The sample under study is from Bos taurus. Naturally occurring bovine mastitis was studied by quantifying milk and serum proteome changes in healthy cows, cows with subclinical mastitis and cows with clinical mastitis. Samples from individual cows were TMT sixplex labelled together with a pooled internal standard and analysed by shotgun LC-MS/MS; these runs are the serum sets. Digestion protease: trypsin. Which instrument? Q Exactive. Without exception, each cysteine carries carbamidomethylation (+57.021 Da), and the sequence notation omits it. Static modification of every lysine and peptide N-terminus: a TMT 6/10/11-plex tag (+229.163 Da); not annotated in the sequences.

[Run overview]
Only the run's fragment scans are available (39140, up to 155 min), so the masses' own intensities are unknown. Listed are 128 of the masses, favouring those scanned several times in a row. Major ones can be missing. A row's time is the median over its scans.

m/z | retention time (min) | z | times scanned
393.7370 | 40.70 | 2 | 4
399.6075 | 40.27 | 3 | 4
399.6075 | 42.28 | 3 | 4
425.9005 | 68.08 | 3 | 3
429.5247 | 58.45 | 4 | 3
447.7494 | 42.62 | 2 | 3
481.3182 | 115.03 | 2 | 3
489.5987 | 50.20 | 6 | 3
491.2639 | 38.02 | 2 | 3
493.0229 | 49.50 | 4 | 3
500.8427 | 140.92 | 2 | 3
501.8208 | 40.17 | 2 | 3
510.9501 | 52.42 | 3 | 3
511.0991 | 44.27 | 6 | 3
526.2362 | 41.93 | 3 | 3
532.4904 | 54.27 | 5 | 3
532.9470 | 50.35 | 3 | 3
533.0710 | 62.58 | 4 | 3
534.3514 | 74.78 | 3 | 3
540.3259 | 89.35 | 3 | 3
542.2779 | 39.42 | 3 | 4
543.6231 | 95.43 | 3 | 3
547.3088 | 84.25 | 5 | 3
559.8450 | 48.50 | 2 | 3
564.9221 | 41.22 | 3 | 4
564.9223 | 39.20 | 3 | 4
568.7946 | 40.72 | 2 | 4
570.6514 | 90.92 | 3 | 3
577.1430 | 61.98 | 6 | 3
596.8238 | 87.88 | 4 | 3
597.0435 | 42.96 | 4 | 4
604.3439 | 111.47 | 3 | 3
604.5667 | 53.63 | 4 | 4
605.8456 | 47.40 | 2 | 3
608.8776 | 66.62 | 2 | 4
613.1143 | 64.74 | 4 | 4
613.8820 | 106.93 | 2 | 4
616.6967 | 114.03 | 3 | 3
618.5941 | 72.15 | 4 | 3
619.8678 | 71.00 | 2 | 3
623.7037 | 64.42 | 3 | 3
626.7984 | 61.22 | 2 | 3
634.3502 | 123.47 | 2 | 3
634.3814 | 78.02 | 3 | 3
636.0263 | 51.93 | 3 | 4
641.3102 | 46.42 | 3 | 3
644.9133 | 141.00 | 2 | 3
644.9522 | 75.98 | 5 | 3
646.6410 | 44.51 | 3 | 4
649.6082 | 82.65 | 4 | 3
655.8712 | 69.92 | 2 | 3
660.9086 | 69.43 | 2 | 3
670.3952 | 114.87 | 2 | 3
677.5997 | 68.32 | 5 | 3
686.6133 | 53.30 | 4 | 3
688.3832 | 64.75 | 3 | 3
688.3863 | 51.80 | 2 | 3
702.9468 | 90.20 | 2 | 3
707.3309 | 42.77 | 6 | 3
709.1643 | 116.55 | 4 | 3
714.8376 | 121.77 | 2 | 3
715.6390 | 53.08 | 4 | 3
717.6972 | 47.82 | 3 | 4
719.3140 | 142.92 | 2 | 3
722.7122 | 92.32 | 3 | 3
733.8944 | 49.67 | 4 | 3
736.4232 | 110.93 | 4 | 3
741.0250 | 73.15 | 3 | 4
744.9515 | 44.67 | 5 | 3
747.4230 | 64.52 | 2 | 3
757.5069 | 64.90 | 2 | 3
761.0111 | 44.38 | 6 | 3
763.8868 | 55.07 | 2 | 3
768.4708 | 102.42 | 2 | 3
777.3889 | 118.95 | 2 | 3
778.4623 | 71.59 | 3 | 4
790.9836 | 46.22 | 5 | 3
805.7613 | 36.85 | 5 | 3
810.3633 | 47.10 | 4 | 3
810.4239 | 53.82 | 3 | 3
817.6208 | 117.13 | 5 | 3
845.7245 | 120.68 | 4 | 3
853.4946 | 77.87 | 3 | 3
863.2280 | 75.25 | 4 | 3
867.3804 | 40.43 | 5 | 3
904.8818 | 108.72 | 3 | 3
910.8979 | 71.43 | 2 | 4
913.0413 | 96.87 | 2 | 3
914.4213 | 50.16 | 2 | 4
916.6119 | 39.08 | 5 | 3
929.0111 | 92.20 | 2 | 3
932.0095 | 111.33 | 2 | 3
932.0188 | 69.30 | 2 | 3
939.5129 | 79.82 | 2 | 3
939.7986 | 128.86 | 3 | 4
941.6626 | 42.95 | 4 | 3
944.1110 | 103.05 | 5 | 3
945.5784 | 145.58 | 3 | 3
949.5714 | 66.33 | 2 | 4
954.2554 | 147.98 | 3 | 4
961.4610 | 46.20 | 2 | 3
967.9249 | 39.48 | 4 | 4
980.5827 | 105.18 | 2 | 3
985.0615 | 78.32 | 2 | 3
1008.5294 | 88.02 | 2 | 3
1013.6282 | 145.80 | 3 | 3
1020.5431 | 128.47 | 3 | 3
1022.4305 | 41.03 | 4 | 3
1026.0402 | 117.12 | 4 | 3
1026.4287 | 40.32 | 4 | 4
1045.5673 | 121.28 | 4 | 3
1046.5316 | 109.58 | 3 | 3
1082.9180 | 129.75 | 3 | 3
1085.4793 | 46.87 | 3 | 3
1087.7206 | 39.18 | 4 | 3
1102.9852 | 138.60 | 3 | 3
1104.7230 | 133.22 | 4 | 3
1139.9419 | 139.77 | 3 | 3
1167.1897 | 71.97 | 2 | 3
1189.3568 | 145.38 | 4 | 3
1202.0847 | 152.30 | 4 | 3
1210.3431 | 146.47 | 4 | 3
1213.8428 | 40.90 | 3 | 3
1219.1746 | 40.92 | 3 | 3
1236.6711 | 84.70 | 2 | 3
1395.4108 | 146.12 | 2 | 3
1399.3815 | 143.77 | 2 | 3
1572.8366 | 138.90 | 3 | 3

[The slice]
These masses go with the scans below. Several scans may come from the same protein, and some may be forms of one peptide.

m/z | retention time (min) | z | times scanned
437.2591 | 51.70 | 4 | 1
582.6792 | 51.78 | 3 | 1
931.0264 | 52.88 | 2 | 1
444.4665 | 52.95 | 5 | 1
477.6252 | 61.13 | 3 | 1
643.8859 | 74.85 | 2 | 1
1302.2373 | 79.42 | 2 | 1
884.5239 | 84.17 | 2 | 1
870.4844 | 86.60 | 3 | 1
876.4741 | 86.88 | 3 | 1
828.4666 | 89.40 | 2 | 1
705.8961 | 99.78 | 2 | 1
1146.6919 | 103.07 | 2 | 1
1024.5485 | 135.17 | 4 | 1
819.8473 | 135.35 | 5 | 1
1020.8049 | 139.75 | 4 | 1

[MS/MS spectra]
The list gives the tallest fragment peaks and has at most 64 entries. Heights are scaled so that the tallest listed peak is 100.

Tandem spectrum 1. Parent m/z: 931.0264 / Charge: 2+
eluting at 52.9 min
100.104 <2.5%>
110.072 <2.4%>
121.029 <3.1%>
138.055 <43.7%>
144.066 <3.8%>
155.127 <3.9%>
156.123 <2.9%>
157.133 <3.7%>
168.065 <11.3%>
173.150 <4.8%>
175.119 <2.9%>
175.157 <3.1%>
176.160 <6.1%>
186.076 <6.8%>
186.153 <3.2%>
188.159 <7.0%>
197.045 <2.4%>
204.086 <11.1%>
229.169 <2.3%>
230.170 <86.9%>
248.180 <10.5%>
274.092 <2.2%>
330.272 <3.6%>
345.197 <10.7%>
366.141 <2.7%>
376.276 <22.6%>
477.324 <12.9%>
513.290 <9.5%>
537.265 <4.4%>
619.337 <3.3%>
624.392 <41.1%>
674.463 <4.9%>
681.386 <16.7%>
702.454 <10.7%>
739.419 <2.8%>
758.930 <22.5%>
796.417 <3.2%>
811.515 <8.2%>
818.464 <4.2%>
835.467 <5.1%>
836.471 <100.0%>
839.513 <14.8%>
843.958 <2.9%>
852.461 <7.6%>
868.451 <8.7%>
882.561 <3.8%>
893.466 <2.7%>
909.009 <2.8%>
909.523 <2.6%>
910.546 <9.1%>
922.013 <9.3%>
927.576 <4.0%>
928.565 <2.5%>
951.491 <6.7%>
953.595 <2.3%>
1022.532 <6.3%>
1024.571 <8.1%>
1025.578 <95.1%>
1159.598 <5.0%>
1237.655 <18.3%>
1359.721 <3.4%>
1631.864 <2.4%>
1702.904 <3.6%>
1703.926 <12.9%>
Leading candidate: DKHADPDFTK, almost certain, 99%
From: Inter-alpha-trypsin inhibitor heavy chain 2 (ITIH2, A0AAA9RW75)
Identified fragments: immonium H = 110.07; tag ion = 230.17; b1 = 345.20; y1 = 376.28; y2 = 477.32; b5^2 = 513.29; b7^2 = 619.34; y3 = 624.39; a2 = 674.46; internal KHAD = 681.39; b2 = 702.45; y4 = 739.42; y9^2 = 758.93; a3 = 811.52; y5-H2O = 818.46; y5 = 836.47; b3 = 839.51; a4 = 882.56; b4 = 910.55; prec-H2O^2 = 922.01; y6 = 951.49; y7 = 1022.53; b5 = 1025.58; y8 = 1159.60; b7 = 1237.66

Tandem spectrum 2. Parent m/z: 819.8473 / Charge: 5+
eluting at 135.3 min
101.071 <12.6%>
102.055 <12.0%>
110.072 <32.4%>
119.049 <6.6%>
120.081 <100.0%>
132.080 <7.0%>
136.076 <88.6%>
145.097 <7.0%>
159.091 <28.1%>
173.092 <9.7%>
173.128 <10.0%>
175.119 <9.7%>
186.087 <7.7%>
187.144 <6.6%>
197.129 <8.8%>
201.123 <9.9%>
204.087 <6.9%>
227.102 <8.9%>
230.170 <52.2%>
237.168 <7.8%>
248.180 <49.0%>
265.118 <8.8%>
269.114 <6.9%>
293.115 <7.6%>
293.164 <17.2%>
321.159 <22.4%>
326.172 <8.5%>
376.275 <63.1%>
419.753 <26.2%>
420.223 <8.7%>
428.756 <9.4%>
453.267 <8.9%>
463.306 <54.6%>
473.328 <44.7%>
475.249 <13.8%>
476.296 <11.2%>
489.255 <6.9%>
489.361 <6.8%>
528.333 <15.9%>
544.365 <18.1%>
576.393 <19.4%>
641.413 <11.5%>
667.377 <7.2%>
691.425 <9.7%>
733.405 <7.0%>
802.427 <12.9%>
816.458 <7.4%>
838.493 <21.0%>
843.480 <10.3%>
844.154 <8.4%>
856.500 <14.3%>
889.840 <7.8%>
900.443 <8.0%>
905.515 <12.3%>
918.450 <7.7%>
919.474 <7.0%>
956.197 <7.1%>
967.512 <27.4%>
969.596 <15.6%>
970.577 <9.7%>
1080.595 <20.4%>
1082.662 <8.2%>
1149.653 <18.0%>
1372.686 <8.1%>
Leading candidate: LGQLQSIITATSANAELVLETLAEM[Oxidation]DGLEDFLSK, highly likely, 90%
From: Inter-alpha-trypsin inhibitor heavy chain 2 (ITIH2, A0AAA9RW75)
Identified fragments: immonium Q = 101.07; immonium E = 102.06; immonium F = 120.08; tag ion = 230.17; y1 = 376.28; y5^2 = 419.75; y2 = 463.31; b3 = 528.33; y3 = 576.39; b4 = 641.41; y5 = 838.49; b6 = 856.50; y6 = 967.51; b7 = 969.60; y7 = 1080.60; b8 = 1082.66

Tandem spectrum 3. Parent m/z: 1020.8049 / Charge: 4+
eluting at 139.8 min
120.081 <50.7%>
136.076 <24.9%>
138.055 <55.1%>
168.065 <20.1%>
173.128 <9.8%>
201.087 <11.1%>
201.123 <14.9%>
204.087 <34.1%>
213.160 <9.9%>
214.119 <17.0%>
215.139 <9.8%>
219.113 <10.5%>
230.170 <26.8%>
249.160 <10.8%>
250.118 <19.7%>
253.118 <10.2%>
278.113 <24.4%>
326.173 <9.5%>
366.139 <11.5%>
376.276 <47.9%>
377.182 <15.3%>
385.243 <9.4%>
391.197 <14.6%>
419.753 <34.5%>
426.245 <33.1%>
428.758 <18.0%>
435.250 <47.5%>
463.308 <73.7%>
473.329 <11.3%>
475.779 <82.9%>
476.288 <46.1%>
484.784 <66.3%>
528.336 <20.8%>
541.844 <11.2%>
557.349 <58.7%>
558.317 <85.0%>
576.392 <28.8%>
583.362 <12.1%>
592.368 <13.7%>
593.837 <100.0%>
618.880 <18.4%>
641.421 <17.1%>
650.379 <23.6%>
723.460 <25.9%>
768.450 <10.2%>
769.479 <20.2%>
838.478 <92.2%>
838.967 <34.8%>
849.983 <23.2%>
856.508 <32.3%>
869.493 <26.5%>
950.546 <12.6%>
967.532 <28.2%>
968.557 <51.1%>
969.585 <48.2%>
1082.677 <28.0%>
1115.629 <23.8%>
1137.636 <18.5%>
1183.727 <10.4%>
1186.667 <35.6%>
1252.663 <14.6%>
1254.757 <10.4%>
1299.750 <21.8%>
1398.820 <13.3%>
Leading candidate: LGQLQSIITATSANAELVLETLAEMDGLEDFLSK isolated at M+1, highly likely, 90%
From: Inter-alpha-trypsin inhibitor heavy chain 2 (ITIH2, A0AAA9RW75)
Identified fragments: immonium F = 120.08; tag ion = 230.17; y1 = 376.28; y5^2 = 419.75; y2 = 463.31; b3 = 528.34; y3 = 576.39; b4 = 641.42; y4 = 723.46; b5 = 769.48; y5 = 838.48; b6 = 856.51; y6 = 967.53; b7 = 969.59; b8 = 1082.68; y8 = 1137.64; b9 = 1183.73; y9 = 1252.66; b10 = 1254.76

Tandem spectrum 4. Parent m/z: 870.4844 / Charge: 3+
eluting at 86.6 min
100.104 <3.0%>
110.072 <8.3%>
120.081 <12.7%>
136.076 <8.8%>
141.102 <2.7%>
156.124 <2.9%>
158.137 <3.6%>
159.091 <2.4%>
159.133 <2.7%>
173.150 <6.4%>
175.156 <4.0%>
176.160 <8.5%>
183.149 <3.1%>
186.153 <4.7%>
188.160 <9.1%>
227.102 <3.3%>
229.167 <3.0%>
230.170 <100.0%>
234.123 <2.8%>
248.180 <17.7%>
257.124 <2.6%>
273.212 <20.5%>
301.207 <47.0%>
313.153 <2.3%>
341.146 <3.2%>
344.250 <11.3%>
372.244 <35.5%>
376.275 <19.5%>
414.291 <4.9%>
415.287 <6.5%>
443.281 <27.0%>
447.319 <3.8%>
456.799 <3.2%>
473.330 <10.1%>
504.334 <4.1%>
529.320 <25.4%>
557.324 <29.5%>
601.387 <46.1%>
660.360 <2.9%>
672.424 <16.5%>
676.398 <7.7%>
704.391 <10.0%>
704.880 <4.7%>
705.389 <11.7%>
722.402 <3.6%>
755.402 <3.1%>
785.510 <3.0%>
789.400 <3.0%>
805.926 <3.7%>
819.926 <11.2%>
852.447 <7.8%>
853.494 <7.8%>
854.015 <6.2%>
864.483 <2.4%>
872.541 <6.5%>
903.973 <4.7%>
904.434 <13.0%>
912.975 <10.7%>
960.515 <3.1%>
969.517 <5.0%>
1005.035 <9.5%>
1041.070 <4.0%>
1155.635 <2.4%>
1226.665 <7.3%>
Leading candidate: ALDMEDFKTEVSIAPGAK, almost certain, 99%
From: Inter-alpha-trypsin inhibitor heavy chain 2 (ITIH2, A0AAA9RW75)
Identified fragments: immonium F = 120.08; tag ion = 230.17; a1 = 273.21; b1 = 301.21; y1 = 376.28; b2 = 414.29; y3 = 504.33; b3 = 529.32; y4 = 601.39; b4 = 660.36; y5 = 672.42; b8^2 = 704.88; b9^2 = 755.40; y6 = 785.51; b5 = 789.40; b10^2 = 819.93; prec-H2O^3 = 864.48; y7 = 872.54; b12-H2O^2 = 903.97; b6 = 904.43; b12^2 = 912.98; b13-H2O^2 = 960.52; b13^2 = 969.52; b14^2 = 1005.04; y15^2 = 1041.07

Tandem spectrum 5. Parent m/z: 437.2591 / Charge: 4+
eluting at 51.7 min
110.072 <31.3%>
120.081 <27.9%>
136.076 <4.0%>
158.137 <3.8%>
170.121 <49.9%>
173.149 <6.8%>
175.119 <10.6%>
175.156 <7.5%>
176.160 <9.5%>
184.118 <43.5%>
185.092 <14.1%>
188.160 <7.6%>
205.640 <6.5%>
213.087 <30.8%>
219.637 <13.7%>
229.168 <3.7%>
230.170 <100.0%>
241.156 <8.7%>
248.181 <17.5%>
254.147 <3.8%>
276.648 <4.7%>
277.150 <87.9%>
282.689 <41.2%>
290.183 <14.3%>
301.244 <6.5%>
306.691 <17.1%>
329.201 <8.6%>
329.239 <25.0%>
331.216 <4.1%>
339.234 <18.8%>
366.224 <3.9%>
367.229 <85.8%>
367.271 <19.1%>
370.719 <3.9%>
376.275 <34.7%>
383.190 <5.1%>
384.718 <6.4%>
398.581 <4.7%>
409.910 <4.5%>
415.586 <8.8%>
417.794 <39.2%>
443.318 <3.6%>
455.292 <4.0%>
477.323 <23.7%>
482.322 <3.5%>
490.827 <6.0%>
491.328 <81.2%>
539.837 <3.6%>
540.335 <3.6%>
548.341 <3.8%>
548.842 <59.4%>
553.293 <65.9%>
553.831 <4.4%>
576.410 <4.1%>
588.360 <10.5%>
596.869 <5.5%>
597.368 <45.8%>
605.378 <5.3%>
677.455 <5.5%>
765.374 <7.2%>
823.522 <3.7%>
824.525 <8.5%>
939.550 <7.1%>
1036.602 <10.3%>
Leading candidate: HADPDFTKK, almost certain, 99%
From: Inter-alpha-trypsin inhibitor heavy chain 2 (ITIH2, A0AAA9RW75)
Identified fragments: immonium H = 110.07; immonium F = 120.08; b1^2 = 184.12; internal DP-CO = 185.09; internal DP = 213.09; b2^2 = 219.64; tag ion = 230.17; b3^2 = 277.15; a1 = 339.23; b1 = 367.23; y2^2 = 367.27; y1 = 376.28; b5^2 = 383.19; y6^3 = 398.58; y3^2 = 417.79; y4-H2O^2 = 482.32; y4^2 = 491.33; y5-H2O^2 = 539.84; y5-H2O^2 iso1 = 540.34; y5^2 = 548.84; b3 = 553.29; y6-H2O^2 = 588.36; y6^2 = 597.37; b5 = 765.37

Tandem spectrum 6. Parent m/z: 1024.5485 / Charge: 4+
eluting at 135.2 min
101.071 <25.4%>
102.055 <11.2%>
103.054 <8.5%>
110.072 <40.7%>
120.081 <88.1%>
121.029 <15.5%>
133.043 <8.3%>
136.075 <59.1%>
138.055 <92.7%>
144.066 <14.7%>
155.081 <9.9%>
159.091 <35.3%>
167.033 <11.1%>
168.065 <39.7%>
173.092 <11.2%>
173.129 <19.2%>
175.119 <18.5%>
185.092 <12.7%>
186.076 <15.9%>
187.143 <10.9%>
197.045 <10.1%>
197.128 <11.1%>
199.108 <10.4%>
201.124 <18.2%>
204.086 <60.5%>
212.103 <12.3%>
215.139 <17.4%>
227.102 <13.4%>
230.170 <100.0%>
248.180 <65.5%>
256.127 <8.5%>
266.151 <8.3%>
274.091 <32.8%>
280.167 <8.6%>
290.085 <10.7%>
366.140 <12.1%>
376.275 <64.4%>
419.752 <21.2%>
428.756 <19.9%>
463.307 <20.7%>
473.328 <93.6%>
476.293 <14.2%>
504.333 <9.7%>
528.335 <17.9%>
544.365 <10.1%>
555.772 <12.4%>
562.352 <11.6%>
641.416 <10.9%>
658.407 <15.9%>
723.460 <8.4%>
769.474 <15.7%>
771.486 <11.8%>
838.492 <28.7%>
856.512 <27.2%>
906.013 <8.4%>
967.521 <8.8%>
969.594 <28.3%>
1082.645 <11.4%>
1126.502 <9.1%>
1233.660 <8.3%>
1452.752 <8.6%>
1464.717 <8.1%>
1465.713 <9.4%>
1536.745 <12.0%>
Same neutral mass as scan 2, at another charge and at about the same time. The peaks in common include scan 2's b4, b6, b7, y1, y2, y5, y5^2 and y6.
Leading candidate: LGQLQSIITATSANAELVLETLAEM[Oxidation]DGLEDFLSK, highly likely, 90%
From: Inter-alpha-trypsin inhibitor heavy chain 2 (ITIH2, A0AAA9RW75)
Identified fragments: immonium Q = 101.07; immonium E = 102.06; immonium F = 120.08; tag ion = 230.17; y1 = 376.28; y5^2 = 419.75; y2 = 463.31; b3 = 528.34; b4 = 641.42; y4 = 723.46; b5 = 769.47; y5 = 838.49; b6 = 856.51; y6 = 967.52; b7 = 969.59

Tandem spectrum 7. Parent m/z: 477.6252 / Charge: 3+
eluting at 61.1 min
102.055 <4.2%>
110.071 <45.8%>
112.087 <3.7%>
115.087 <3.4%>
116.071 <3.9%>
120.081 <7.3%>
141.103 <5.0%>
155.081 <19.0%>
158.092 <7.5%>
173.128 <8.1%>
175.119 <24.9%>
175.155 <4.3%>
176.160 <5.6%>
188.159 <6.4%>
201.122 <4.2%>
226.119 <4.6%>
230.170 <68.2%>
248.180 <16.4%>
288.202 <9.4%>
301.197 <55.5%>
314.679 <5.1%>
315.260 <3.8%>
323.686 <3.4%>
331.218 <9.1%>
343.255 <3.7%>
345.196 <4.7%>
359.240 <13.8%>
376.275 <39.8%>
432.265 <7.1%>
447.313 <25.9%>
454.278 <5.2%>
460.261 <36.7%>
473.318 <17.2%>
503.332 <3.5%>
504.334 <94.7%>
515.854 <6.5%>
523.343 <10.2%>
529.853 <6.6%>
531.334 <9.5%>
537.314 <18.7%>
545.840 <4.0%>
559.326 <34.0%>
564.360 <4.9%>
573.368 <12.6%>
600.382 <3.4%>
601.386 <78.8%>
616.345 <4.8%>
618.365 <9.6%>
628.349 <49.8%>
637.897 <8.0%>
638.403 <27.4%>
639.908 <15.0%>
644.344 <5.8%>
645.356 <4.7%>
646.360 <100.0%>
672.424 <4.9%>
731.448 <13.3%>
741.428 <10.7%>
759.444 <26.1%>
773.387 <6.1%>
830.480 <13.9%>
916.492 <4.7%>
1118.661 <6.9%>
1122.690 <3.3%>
Against scan 4, the neutral mass is about 1178.58 Da lighter. Shared peaks include scan 4's y1, y3, y4 and y5.
Leading candidate: TEVSIAPGAK, almost certain, 99%
From: Inter-alpha-trypsin inhibitor heavy chain 2 (ITIH2, A0AAA9RW75)
Identified fragments: immonium E = 102.06; internal PG = 155.08; internal SI-CO = 173.13; internal SI = 201.12; internal APG = 226.12; tag ion = 230.17; y4^2 = 301.20; b1 = 331.22; y1 = 376.28; a2 = 432.27; y2 = 447.31; b2 = 460.26; y3 = 504.33; a3 = 531.33; b3 = 559.33; y4 = 601.39; a4 = 618.37; b4-H2O = 628.35; b4 = 646.36; y5 = 672.42; a5 = 731.45; b5-H2O = 741.43; b5 = 759.44; b6 = 830.48

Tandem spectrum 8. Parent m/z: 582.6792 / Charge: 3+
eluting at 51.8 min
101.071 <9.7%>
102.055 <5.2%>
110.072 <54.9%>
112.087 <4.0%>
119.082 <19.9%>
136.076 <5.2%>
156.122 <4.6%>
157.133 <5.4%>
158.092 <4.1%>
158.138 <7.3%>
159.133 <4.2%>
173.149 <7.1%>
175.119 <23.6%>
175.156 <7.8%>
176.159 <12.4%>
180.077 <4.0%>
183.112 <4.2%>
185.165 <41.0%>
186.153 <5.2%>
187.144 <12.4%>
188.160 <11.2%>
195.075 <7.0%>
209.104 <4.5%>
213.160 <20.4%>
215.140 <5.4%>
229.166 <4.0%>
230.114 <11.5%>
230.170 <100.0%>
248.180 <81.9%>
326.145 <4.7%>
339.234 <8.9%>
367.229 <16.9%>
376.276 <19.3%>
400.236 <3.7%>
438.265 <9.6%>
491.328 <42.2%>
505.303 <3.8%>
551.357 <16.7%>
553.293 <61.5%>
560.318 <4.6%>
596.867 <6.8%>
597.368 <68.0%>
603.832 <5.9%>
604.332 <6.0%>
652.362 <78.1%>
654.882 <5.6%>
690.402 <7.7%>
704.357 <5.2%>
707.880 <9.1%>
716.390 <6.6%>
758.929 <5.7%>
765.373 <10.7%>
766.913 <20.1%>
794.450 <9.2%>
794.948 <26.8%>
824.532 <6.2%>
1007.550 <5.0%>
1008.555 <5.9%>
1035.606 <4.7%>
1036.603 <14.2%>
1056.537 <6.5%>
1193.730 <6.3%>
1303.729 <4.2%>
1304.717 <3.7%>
The same neutral mass as scan 5, at another charge and at about the same time. Shared peaks include that scan's b1, b3, b5, y1, y4^2 and y6^2.
Leading candidate: HADPDFTKK, highly likely, 95%
From: Inter-alpha-trypsin inhibitor heavy chain 2 (ITIH2, A0AAA9RW75)
Identified fragments: immonium H = 110.07; tag ion = 230.17; a1 = 339.23; b1 = 367.23; y1 = 376.28; b2 = 438.27; y4^2 = 491.33; b3 = 553.29; y6^2 = 597.37; y7^2 = 654.88; y8^2 = 690.40; b5 = 765.37; y6 = 1193.73

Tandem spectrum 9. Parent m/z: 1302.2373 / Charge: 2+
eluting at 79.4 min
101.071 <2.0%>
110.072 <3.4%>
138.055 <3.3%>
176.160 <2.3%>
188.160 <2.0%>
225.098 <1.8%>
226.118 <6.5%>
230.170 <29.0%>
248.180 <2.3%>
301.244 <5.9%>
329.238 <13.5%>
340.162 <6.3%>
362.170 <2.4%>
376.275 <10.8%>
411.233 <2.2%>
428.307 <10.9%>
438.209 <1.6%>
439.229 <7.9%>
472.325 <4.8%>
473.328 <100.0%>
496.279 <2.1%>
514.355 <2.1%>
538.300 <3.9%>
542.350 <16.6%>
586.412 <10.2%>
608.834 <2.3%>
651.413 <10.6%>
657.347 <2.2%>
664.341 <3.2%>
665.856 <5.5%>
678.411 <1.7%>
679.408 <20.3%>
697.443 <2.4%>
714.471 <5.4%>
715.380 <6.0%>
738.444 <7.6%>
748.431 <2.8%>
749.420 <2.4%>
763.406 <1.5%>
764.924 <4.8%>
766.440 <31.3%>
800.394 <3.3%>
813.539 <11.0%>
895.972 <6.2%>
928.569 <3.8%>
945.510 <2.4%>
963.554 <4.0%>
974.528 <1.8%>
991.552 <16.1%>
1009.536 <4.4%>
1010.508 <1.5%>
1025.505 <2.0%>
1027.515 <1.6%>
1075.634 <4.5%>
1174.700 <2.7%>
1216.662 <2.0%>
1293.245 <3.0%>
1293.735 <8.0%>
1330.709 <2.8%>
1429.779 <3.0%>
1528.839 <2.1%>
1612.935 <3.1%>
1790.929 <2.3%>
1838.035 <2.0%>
Leading candidate: VVNHSPQPQNVVFDVQIPK, almost certain, 99%
From: Inter-alpha-trypsin inhibitor heavy chain 2 (ITIH2, A0AAA9RW75)
Identified fragments: immonium Q = 101.07; immonium H = 110.07; internal HS = 225.10; internal PQ = 226.12; tag ion = 230.17; a1 = 301.24; b1 = 329.24; internal PQN = 340.16; internal VFD = 362.17; y1 = 376.28; b2 = 428.31; internal VNHS = 438.21; internal PQNV = 439.23; y2 = 473.33; a3 = 514.36; internal PQNVV = 538.30; b3 = 542.35; y3 = 586.41; b9^2 = 608.83; a4 = 651.41; b10-NH3^2 = 657.35; internal PQPQNV = 664.34; b10^2 = 665.86; b4 = 679.41; y4-NH3 = 697.44; y4 = 714.47; a5 = 738.44; b5-H2O = 748.43; b5-NH3 = 749.42; b12^2 = 764.92; b5 = 766.44; y5 = 813.54; b14^2 = 895.97; y6 = 928.57; b15^2 = 945.51; a7 = 963.55; b7-NH3 = 974.53; b7 = 991.55; b16^2 = 1009.54; y7 = 1075.63; y8 = 1174.70; b9 = 1216.66; prec-NH3^2 = 1293.74; b10 = 1330.71; b11 = 1429.78; b12 = 1528.84; y12 = 1612.94; b14 = 1790.93; y14 = 1838.04

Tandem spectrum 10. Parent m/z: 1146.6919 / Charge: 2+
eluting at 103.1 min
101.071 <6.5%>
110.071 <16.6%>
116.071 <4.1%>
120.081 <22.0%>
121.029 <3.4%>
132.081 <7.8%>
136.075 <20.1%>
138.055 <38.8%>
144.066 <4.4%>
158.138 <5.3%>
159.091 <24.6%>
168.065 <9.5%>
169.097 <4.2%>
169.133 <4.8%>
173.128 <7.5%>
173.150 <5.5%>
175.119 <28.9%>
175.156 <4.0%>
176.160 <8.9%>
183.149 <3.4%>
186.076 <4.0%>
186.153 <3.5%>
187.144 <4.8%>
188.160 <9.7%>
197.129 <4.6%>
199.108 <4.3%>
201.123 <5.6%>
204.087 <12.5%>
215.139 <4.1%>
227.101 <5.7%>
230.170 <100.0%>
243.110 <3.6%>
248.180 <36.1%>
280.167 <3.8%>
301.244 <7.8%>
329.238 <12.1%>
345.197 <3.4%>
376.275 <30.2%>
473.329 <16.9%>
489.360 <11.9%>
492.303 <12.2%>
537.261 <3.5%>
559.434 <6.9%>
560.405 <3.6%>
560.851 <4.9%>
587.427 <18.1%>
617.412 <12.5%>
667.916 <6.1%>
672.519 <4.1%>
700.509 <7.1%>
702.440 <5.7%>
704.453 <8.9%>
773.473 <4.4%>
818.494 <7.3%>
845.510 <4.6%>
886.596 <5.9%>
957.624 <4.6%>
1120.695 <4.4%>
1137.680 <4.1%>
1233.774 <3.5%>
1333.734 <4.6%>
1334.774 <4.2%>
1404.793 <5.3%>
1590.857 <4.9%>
Leading candidate: KLWAYLTINQLLAER isolated at M+2, almost certain, 99%
From: Inter-alpha-trypsin inhibitor heavy chain 2 (ITIH2, A0AAA9RW75)
Identified fragments: immonium Q = 101.07; immonium Y = 136.08; immonium W = 159.09; y1 = 175.12; tag ion = 230.17; a1 = 559.43; b1 = 587.43; b7^2 = 667.92; a2 = 672.52; b2 = 700.51; b10^2 = 845.51; b3 = 886.60; b4 = 957.62; b5 = 1120.70; b6 = 1233.77; y11 = 1333.73; y12 = 1404.79; y13 = 1590.86

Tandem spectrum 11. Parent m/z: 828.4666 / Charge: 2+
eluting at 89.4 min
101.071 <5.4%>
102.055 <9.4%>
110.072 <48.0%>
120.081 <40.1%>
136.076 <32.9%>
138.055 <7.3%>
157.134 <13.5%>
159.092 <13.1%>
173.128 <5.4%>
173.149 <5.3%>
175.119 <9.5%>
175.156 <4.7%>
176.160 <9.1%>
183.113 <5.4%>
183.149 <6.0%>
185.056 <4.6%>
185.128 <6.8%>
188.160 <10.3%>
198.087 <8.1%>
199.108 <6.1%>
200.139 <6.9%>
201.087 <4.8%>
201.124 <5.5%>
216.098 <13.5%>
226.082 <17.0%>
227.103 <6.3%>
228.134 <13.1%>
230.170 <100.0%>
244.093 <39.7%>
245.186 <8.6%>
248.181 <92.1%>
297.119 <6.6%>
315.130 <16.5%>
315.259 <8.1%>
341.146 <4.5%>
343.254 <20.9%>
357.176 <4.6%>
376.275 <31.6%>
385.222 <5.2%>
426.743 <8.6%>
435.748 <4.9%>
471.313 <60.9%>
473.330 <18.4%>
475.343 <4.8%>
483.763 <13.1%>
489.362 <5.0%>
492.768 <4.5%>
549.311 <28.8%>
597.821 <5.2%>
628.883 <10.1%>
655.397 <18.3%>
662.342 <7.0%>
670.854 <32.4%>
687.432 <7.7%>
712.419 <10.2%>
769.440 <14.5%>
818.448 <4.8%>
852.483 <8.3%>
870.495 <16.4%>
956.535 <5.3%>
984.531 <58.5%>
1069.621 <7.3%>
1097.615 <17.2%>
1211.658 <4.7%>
Leading candidate: IQPSGGTNINEALL, almost certain, 99%
From: Inter-alpha-trypsin inhibitor heavy chain 2 (ITIH2, A0AAA9RW75)
Identified fragments: immonium Q = 101.07; immonium E = 102.06; internal GGT-H2O = 198.09; internal GGT = 216.10; tag ion = 230.17; y2 = 245.19; internal NEA-H2O = 297.12; internal NEA = 315.13; a1 = 315.26; b1 = 343.25; internal INE = 357.18; b2 = 471.31; b4 = 655.40; b5 = 712.42; b6 = 769.44; b7-H2O = 852.48; b7 = 870.50; a8 = 956.54; b8 = 984.53; a9 = 1069.62; b9 = 1097.62; b10 = 1211.66

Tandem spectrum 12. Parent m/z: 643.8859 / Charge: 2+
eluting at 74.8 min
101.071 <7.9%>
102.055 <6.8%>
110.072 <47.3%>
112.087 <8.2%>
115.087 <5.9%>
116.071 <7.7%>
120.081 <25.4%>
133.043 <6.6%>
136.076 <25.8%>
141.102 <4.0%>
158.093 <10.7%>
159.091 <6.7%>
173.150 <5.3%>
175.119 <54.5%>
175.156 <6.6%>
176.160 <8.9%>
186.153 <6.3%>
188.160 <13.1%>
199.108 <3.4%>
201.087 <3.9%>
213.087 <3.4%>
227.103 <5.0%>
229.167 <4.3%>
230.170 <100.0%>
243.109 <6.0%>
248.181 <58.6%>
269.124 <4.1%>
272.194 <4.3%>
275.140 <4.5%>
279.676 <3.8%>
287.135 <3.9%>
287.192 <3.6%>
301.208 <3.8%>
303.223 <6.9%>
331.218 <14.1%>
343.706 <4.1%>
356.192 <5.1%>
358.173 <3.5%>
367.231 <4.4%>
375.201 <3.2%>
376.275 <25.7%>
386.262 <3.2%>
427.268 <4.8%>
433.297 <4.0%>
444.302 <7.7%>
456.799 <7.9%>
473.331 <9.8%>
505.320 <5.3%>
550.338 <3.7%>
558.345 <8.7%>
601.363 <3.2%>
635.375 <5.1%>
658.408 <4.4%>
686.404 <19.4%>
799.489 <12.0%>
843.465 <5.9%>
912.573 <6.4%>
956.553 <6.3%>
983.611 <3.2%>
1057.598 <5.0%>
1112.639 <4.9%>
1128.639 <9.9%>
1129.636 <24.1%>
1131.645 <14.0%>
Leading candidate: TINQLLAER, almost certain, 99%
From: Inter-alpha-trypsin inhibitor heavy chain 2 (ITIH2, A0AAA9RW75)
Identified fragments: immonium Q = 101.07; immonium E = 102.06; immonium R-NH3 = 112.09; y1-NH3 = 158.09; y1 = 175.12; tag ion = 230.17; y2-NH3 = 287.14; a1 = 303.22; b1 = 331.22; internal INQ = 356.19; y3-NH3 = 358.17; y3 = 375.20; b2 = 444.30; b3 = 558.35; y5 = 601.36; prec-NH3^2 = 635.38; a4 = 658.41; b4 = 686.40; b5 = 799.49; y7 = 843.47; b6 = 912.57; y8 = 956.55; b7 = 983.61

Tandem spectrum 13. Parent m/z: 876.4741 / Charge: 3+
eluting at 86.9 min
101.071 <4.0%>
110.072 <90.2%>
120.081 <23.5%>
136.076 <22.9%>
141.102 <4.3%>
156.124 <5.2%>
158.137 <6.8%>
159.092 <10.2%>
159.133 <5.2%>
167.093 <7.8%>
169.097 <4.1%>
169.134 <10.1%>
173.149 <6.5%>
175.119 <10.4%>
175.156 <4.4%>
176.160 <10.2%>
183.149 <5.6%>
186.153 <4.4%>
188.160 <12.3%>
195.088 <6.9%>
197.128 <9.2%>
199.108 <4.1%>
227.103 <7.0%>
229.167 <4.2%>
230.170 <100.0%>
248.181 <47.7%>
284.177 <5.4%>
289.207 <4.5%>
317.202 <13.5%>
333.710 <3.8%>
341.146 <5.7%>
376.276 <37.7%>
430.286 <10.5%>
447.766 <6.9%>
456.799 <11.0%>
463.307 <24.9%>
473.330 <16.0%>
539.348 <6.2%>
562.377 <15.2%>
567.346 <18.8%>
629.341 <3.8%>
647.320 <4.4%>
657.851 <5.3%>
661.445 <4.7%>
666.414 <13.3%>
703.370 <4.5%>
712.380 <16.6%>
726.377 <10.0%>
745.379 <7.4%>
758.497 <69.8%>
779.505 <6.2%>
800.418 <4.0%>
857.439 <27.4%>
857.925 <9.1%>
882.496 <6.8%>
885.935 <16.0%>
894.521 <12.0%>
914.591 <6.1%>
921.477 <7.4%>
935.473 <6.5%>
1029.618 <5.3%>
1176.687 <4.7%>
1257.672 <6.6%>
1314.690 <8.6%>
Leading candidate: SLHVLDTFDGHFDGVPVVSK, highly likely, 90%
From: Inter-alpha-trypsin inhibitor heavy chain 2 (ITIH2, A0AAA9RW75)
Identified fragments: immonium H = 110.07; immonium F = 120.08; internal GH-CO = 167.09; internal VP-CO = 169.13; internal GH = 195.09; internal VP = 197.13; tag ion = 230.17; b3^2 = 284.18; a1 = 289.21; b1 = 317.20; b4^2 = 333.71; y1 = 376.28; b2 = 430.29; b6^2 = 447.77; y2 = 463.31; a3 = 539.35; y3 = 562.38; b3 = 567.35; b9^2 = 629.34; b10^2 = 657.85; y4 = 661.45; b4 = 666.41; b11^2 = 726.38; y5 = 758.50; b5 = 779.51; b14^2 = 885.94; b6 = 894.52; y7 = 914.59; b15^2 = 935.47; y8 = 1029.62; y9 = 1176.69; b9 = 1257.67; b10 = 1314.69

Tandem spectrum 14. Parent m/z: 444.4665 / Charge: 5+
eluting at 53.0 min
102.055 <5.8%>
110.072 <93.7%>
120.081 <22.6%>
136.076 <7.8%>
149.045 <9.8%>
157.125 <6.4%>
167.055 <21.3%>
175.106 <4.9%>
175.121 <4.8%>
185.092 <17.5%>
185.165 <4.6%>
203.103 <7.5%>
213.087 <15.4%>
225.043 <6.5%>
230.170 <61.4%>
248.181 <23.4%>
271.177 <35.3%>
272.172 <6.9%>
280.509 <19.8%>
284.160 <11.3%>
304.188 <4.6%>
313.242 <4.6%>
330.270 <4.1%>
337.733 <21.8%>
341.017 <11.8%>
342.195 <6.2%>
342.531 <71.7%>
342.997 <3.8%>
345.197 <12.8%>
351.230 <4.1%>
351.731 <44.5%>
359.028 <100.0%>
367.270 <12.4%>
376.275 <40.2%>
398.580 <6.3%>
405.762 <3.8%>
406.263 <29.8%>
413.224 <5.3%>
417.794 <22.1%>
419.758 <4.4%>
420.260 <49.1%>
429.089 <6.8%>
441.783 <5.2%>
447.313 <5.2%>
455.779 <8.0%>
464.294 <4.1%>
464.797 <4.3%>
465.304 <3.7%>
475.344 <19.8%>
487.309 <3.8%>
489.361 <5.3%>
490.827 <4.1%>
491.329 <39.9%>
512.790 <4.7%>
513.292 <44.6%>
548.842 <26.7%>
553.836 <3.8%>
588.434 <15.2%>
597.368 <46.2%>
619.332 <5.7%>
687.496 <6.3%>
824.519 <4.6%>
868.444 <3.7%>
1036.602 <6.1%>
Against scan 1, this peptide measures about 357.26 Da heavier. Shared peaks include that scan's b1, b5^2, b7^2 and y1.
Leading candidate: DKHADPDFTKK, almost certain, 99%
From: Inter-alpha-trypsin inhibitor heavy chain 2 (ITIH2, A0AAA9RW75)
Identified fragments: immonium H = 110.07; immonium F = 120.08; internal DP-CO = 185.09; internal DP = 213.09; tag ion = 230.17; b3^3 = 280.51; b4^3 = 304.19; b5^3 = 342.53; b1 = 345.20; b2^2 = 351.73; y2^2 = 367.27; y1 = 376.28; y6^3 = 398.58; b7^3 = 413.22; y3^2 = 417.79; b3^2 = 420.26; b4^2 = 455.78; y4^2 = 491.33; b5^2 = 513.29; y5^2 = 548.84; y6^2 = 597.37; b7^2 = 619.33

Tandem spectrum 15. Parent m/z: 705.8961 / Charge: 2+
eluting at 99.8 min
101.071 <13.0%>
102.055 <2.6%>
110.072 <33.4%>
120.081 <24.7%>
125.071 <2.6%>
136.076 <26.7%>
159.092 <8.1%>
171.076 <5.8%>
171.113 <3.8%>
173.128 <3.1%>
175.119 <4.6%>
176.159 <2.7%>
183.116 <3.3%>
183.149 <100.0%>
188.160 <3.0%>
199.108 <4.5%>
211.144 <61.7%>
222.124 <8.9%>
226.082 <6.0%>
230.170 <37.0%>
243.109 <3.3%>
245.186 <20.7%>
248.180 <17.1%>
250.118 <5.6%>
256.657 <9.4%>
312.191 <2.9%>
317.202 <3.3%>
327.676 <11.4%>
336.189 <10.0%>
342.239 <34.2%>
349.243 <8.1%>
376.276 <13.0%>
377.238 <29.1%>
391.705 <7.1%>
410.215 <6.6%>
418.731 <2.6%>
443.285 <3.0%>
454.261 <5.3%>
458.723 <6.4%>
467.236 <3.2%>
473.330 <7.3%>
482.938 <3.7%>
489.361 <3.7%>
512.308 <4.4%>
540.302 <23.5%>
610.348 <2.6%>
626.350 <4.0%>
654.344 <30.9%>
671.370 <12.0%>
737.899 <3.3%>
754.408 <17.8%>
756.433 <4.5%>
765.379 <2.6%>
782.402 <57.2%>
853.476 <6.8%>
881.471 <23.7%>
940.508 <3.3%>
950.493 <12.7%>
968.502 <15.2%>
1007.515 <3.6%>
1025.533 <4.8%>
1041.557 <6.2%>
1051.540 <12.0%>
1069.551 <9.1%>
Leading candidate: FYNQVSTPLL, almost certain, 99%
From: Inter-alpha-trypsin inhibitor heavy chain 2 (ITIH2, A0AAA9RW75)
Identified fragments: immonium Q = 101.07; immonium F = 120.08; immonium Y = 136.08; internal TP-CO = 171.11; internal PL-CO = 183.15; internal TP = 199.11; internal PL = 211.14; tag ion = 230.17; internal NQ = 243.11; y2 = 245.19; internal TPL = 312.19; y3 = 342.24; a1 = 349.24; b1 = 377.24; y4 = 443.29; a2 = 512.31; b2 = 540.30; a3 = 626.35; b3 = 654.34; a4 = 754.41; b4-NH3 = 765.38; b4 = 782.40; y8-H2O = 853.48; b5 = 881.47; a6 = 940.51; b6-H2O = 950.49; b6 = 968.50; a7 = 1041.56; b7-H2O = 1051.54; b7 = 1069.55

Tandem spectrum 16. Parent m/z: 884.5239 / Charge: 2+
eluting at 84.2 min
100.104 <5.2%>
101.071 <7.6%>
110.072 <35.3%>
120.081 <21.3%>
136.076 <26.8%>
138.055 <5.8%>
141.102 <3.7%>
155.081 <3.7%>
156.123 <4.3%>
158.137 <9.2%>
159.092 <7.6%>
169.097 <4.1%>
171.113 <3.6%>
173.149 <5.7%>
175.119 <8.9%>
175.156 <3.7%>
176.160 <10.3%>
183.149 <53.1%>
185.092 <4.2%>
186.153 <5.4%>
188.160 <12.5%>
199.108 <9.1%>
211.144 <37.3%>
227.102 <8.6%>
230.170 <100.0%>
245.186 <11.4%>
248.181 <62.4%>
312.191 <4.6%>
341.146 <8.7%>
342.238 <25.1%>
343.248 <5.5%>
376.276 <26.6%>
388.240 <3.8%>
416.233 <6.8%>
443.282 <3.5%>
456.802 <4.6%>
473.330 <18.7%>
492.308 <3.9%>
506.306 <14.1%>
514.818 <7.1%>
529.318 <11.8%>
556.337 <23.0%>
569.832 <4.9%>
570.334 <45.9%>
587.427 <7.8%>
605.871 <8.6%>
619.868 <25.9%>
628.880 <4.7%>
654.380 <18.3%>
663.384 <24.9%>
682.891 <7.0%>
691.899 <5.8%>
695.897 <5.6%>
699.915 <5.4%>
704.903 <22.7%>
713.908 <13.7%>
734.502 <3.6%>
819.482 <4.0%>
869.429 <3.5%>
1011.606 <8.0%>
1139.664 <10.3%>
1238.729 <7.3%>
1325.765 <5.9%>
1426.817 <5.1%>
Compared with scan 15, this peptide measures about 357.26 Da heavier. Recurring here: scan 15's y2, y3 and y4. Shifted by that mass: scan 15's b1 to 734.50 (b2 here), b3 to 1011.61 (b4 here), b4 to 1139.66 (b5 here), b5 to 1238.73 (b6 here), b6 to 1325.77 (b7 here).
Leading candidate: KFYNQVSTPLL, almost certain, 99%
From: Inter-alpha-trypsin inhibitor heavy chain 2 (ITIH2, A0AAA9RW75)
Identified fragments: immonium Q = 101.07; immonium F = 120.08; immonium Y = 136.08; tag ion = 230.17; y2 = 245.19; internal TPL = 312.19; y3 = 342.24; y4 = 443.28; b5^2 = 570.33; b1 = 587.43; b6^2 = 619.87; b7-H2O^2 = 654.38; b7^2 = 663.38; b8-H2O^2 = 704.90; b8^2 = 713.91; b2 = 734.50; b4 = 1011.61; b5 = 1139.66; b6 = 1238.73; b7 = 1325.77; b8 = 1426.82

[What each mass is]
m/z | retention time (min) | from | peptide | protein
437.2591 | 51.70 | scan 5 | HADPDFTKK | ITIH2
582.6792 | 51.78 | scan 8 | HADPDFTKK | ITIH2
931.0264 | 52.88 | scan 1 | DKHADPDFTK | ITIH2
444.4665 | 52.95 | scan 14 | DKHADPDFTKK | ITIH2
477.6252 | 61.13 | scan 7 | TEVSIAPGAK | ITIH2
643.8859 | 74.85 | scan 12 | TINQLLAER | ITIH2
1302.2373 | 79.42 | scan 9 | VVNHSPQPQNVVFDVQIPK | ITIH2
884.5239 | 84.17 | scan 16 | KFYNQVSTPLL | ITIH2
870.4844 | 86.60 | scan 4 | ALDMEDFKTEVSIAPGAK | ITIH2
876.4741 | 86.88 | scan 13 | SLHVLDTFDGHFDGVPVVSK | ITIH2
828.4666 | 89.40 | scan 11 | IQPSGGTNINEALL | ITIH2
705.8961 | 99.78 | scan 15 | FYNQVSTPLL | ITIH2
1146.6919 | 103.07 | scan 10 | KLWAYLTINQLLAER isolated at M+2 | ITIH2
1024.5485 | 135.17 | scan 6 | LGQLQSIITATSANAELVLETLAEM[Oxidation]DGLEDFLSK | ITIH2
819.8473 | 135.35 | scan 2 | LGQLQSIITATSANAELVLETLAEM[Oxidation]DGLEDFLSK | ITIH2
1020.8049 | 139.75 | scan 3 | LGQLQSIITATSANAELVLETLAEMDGLEDFLSK isolated at M+1 | ITIH2

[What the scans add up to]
- Scans 1, 2, 3, 4, 5, 6, 7, 8, 9, 10, 11, 12, 13, 14, 15 and 16: 13 peptides of Inter-alpha-trypsin inhibitor heavy chain 2 (ITIH2, A0AAA9RW75). These scans cover residues 167-185, 232-249, 296-315, 453-466, 561-571 and 611-669 of its 1019 residues.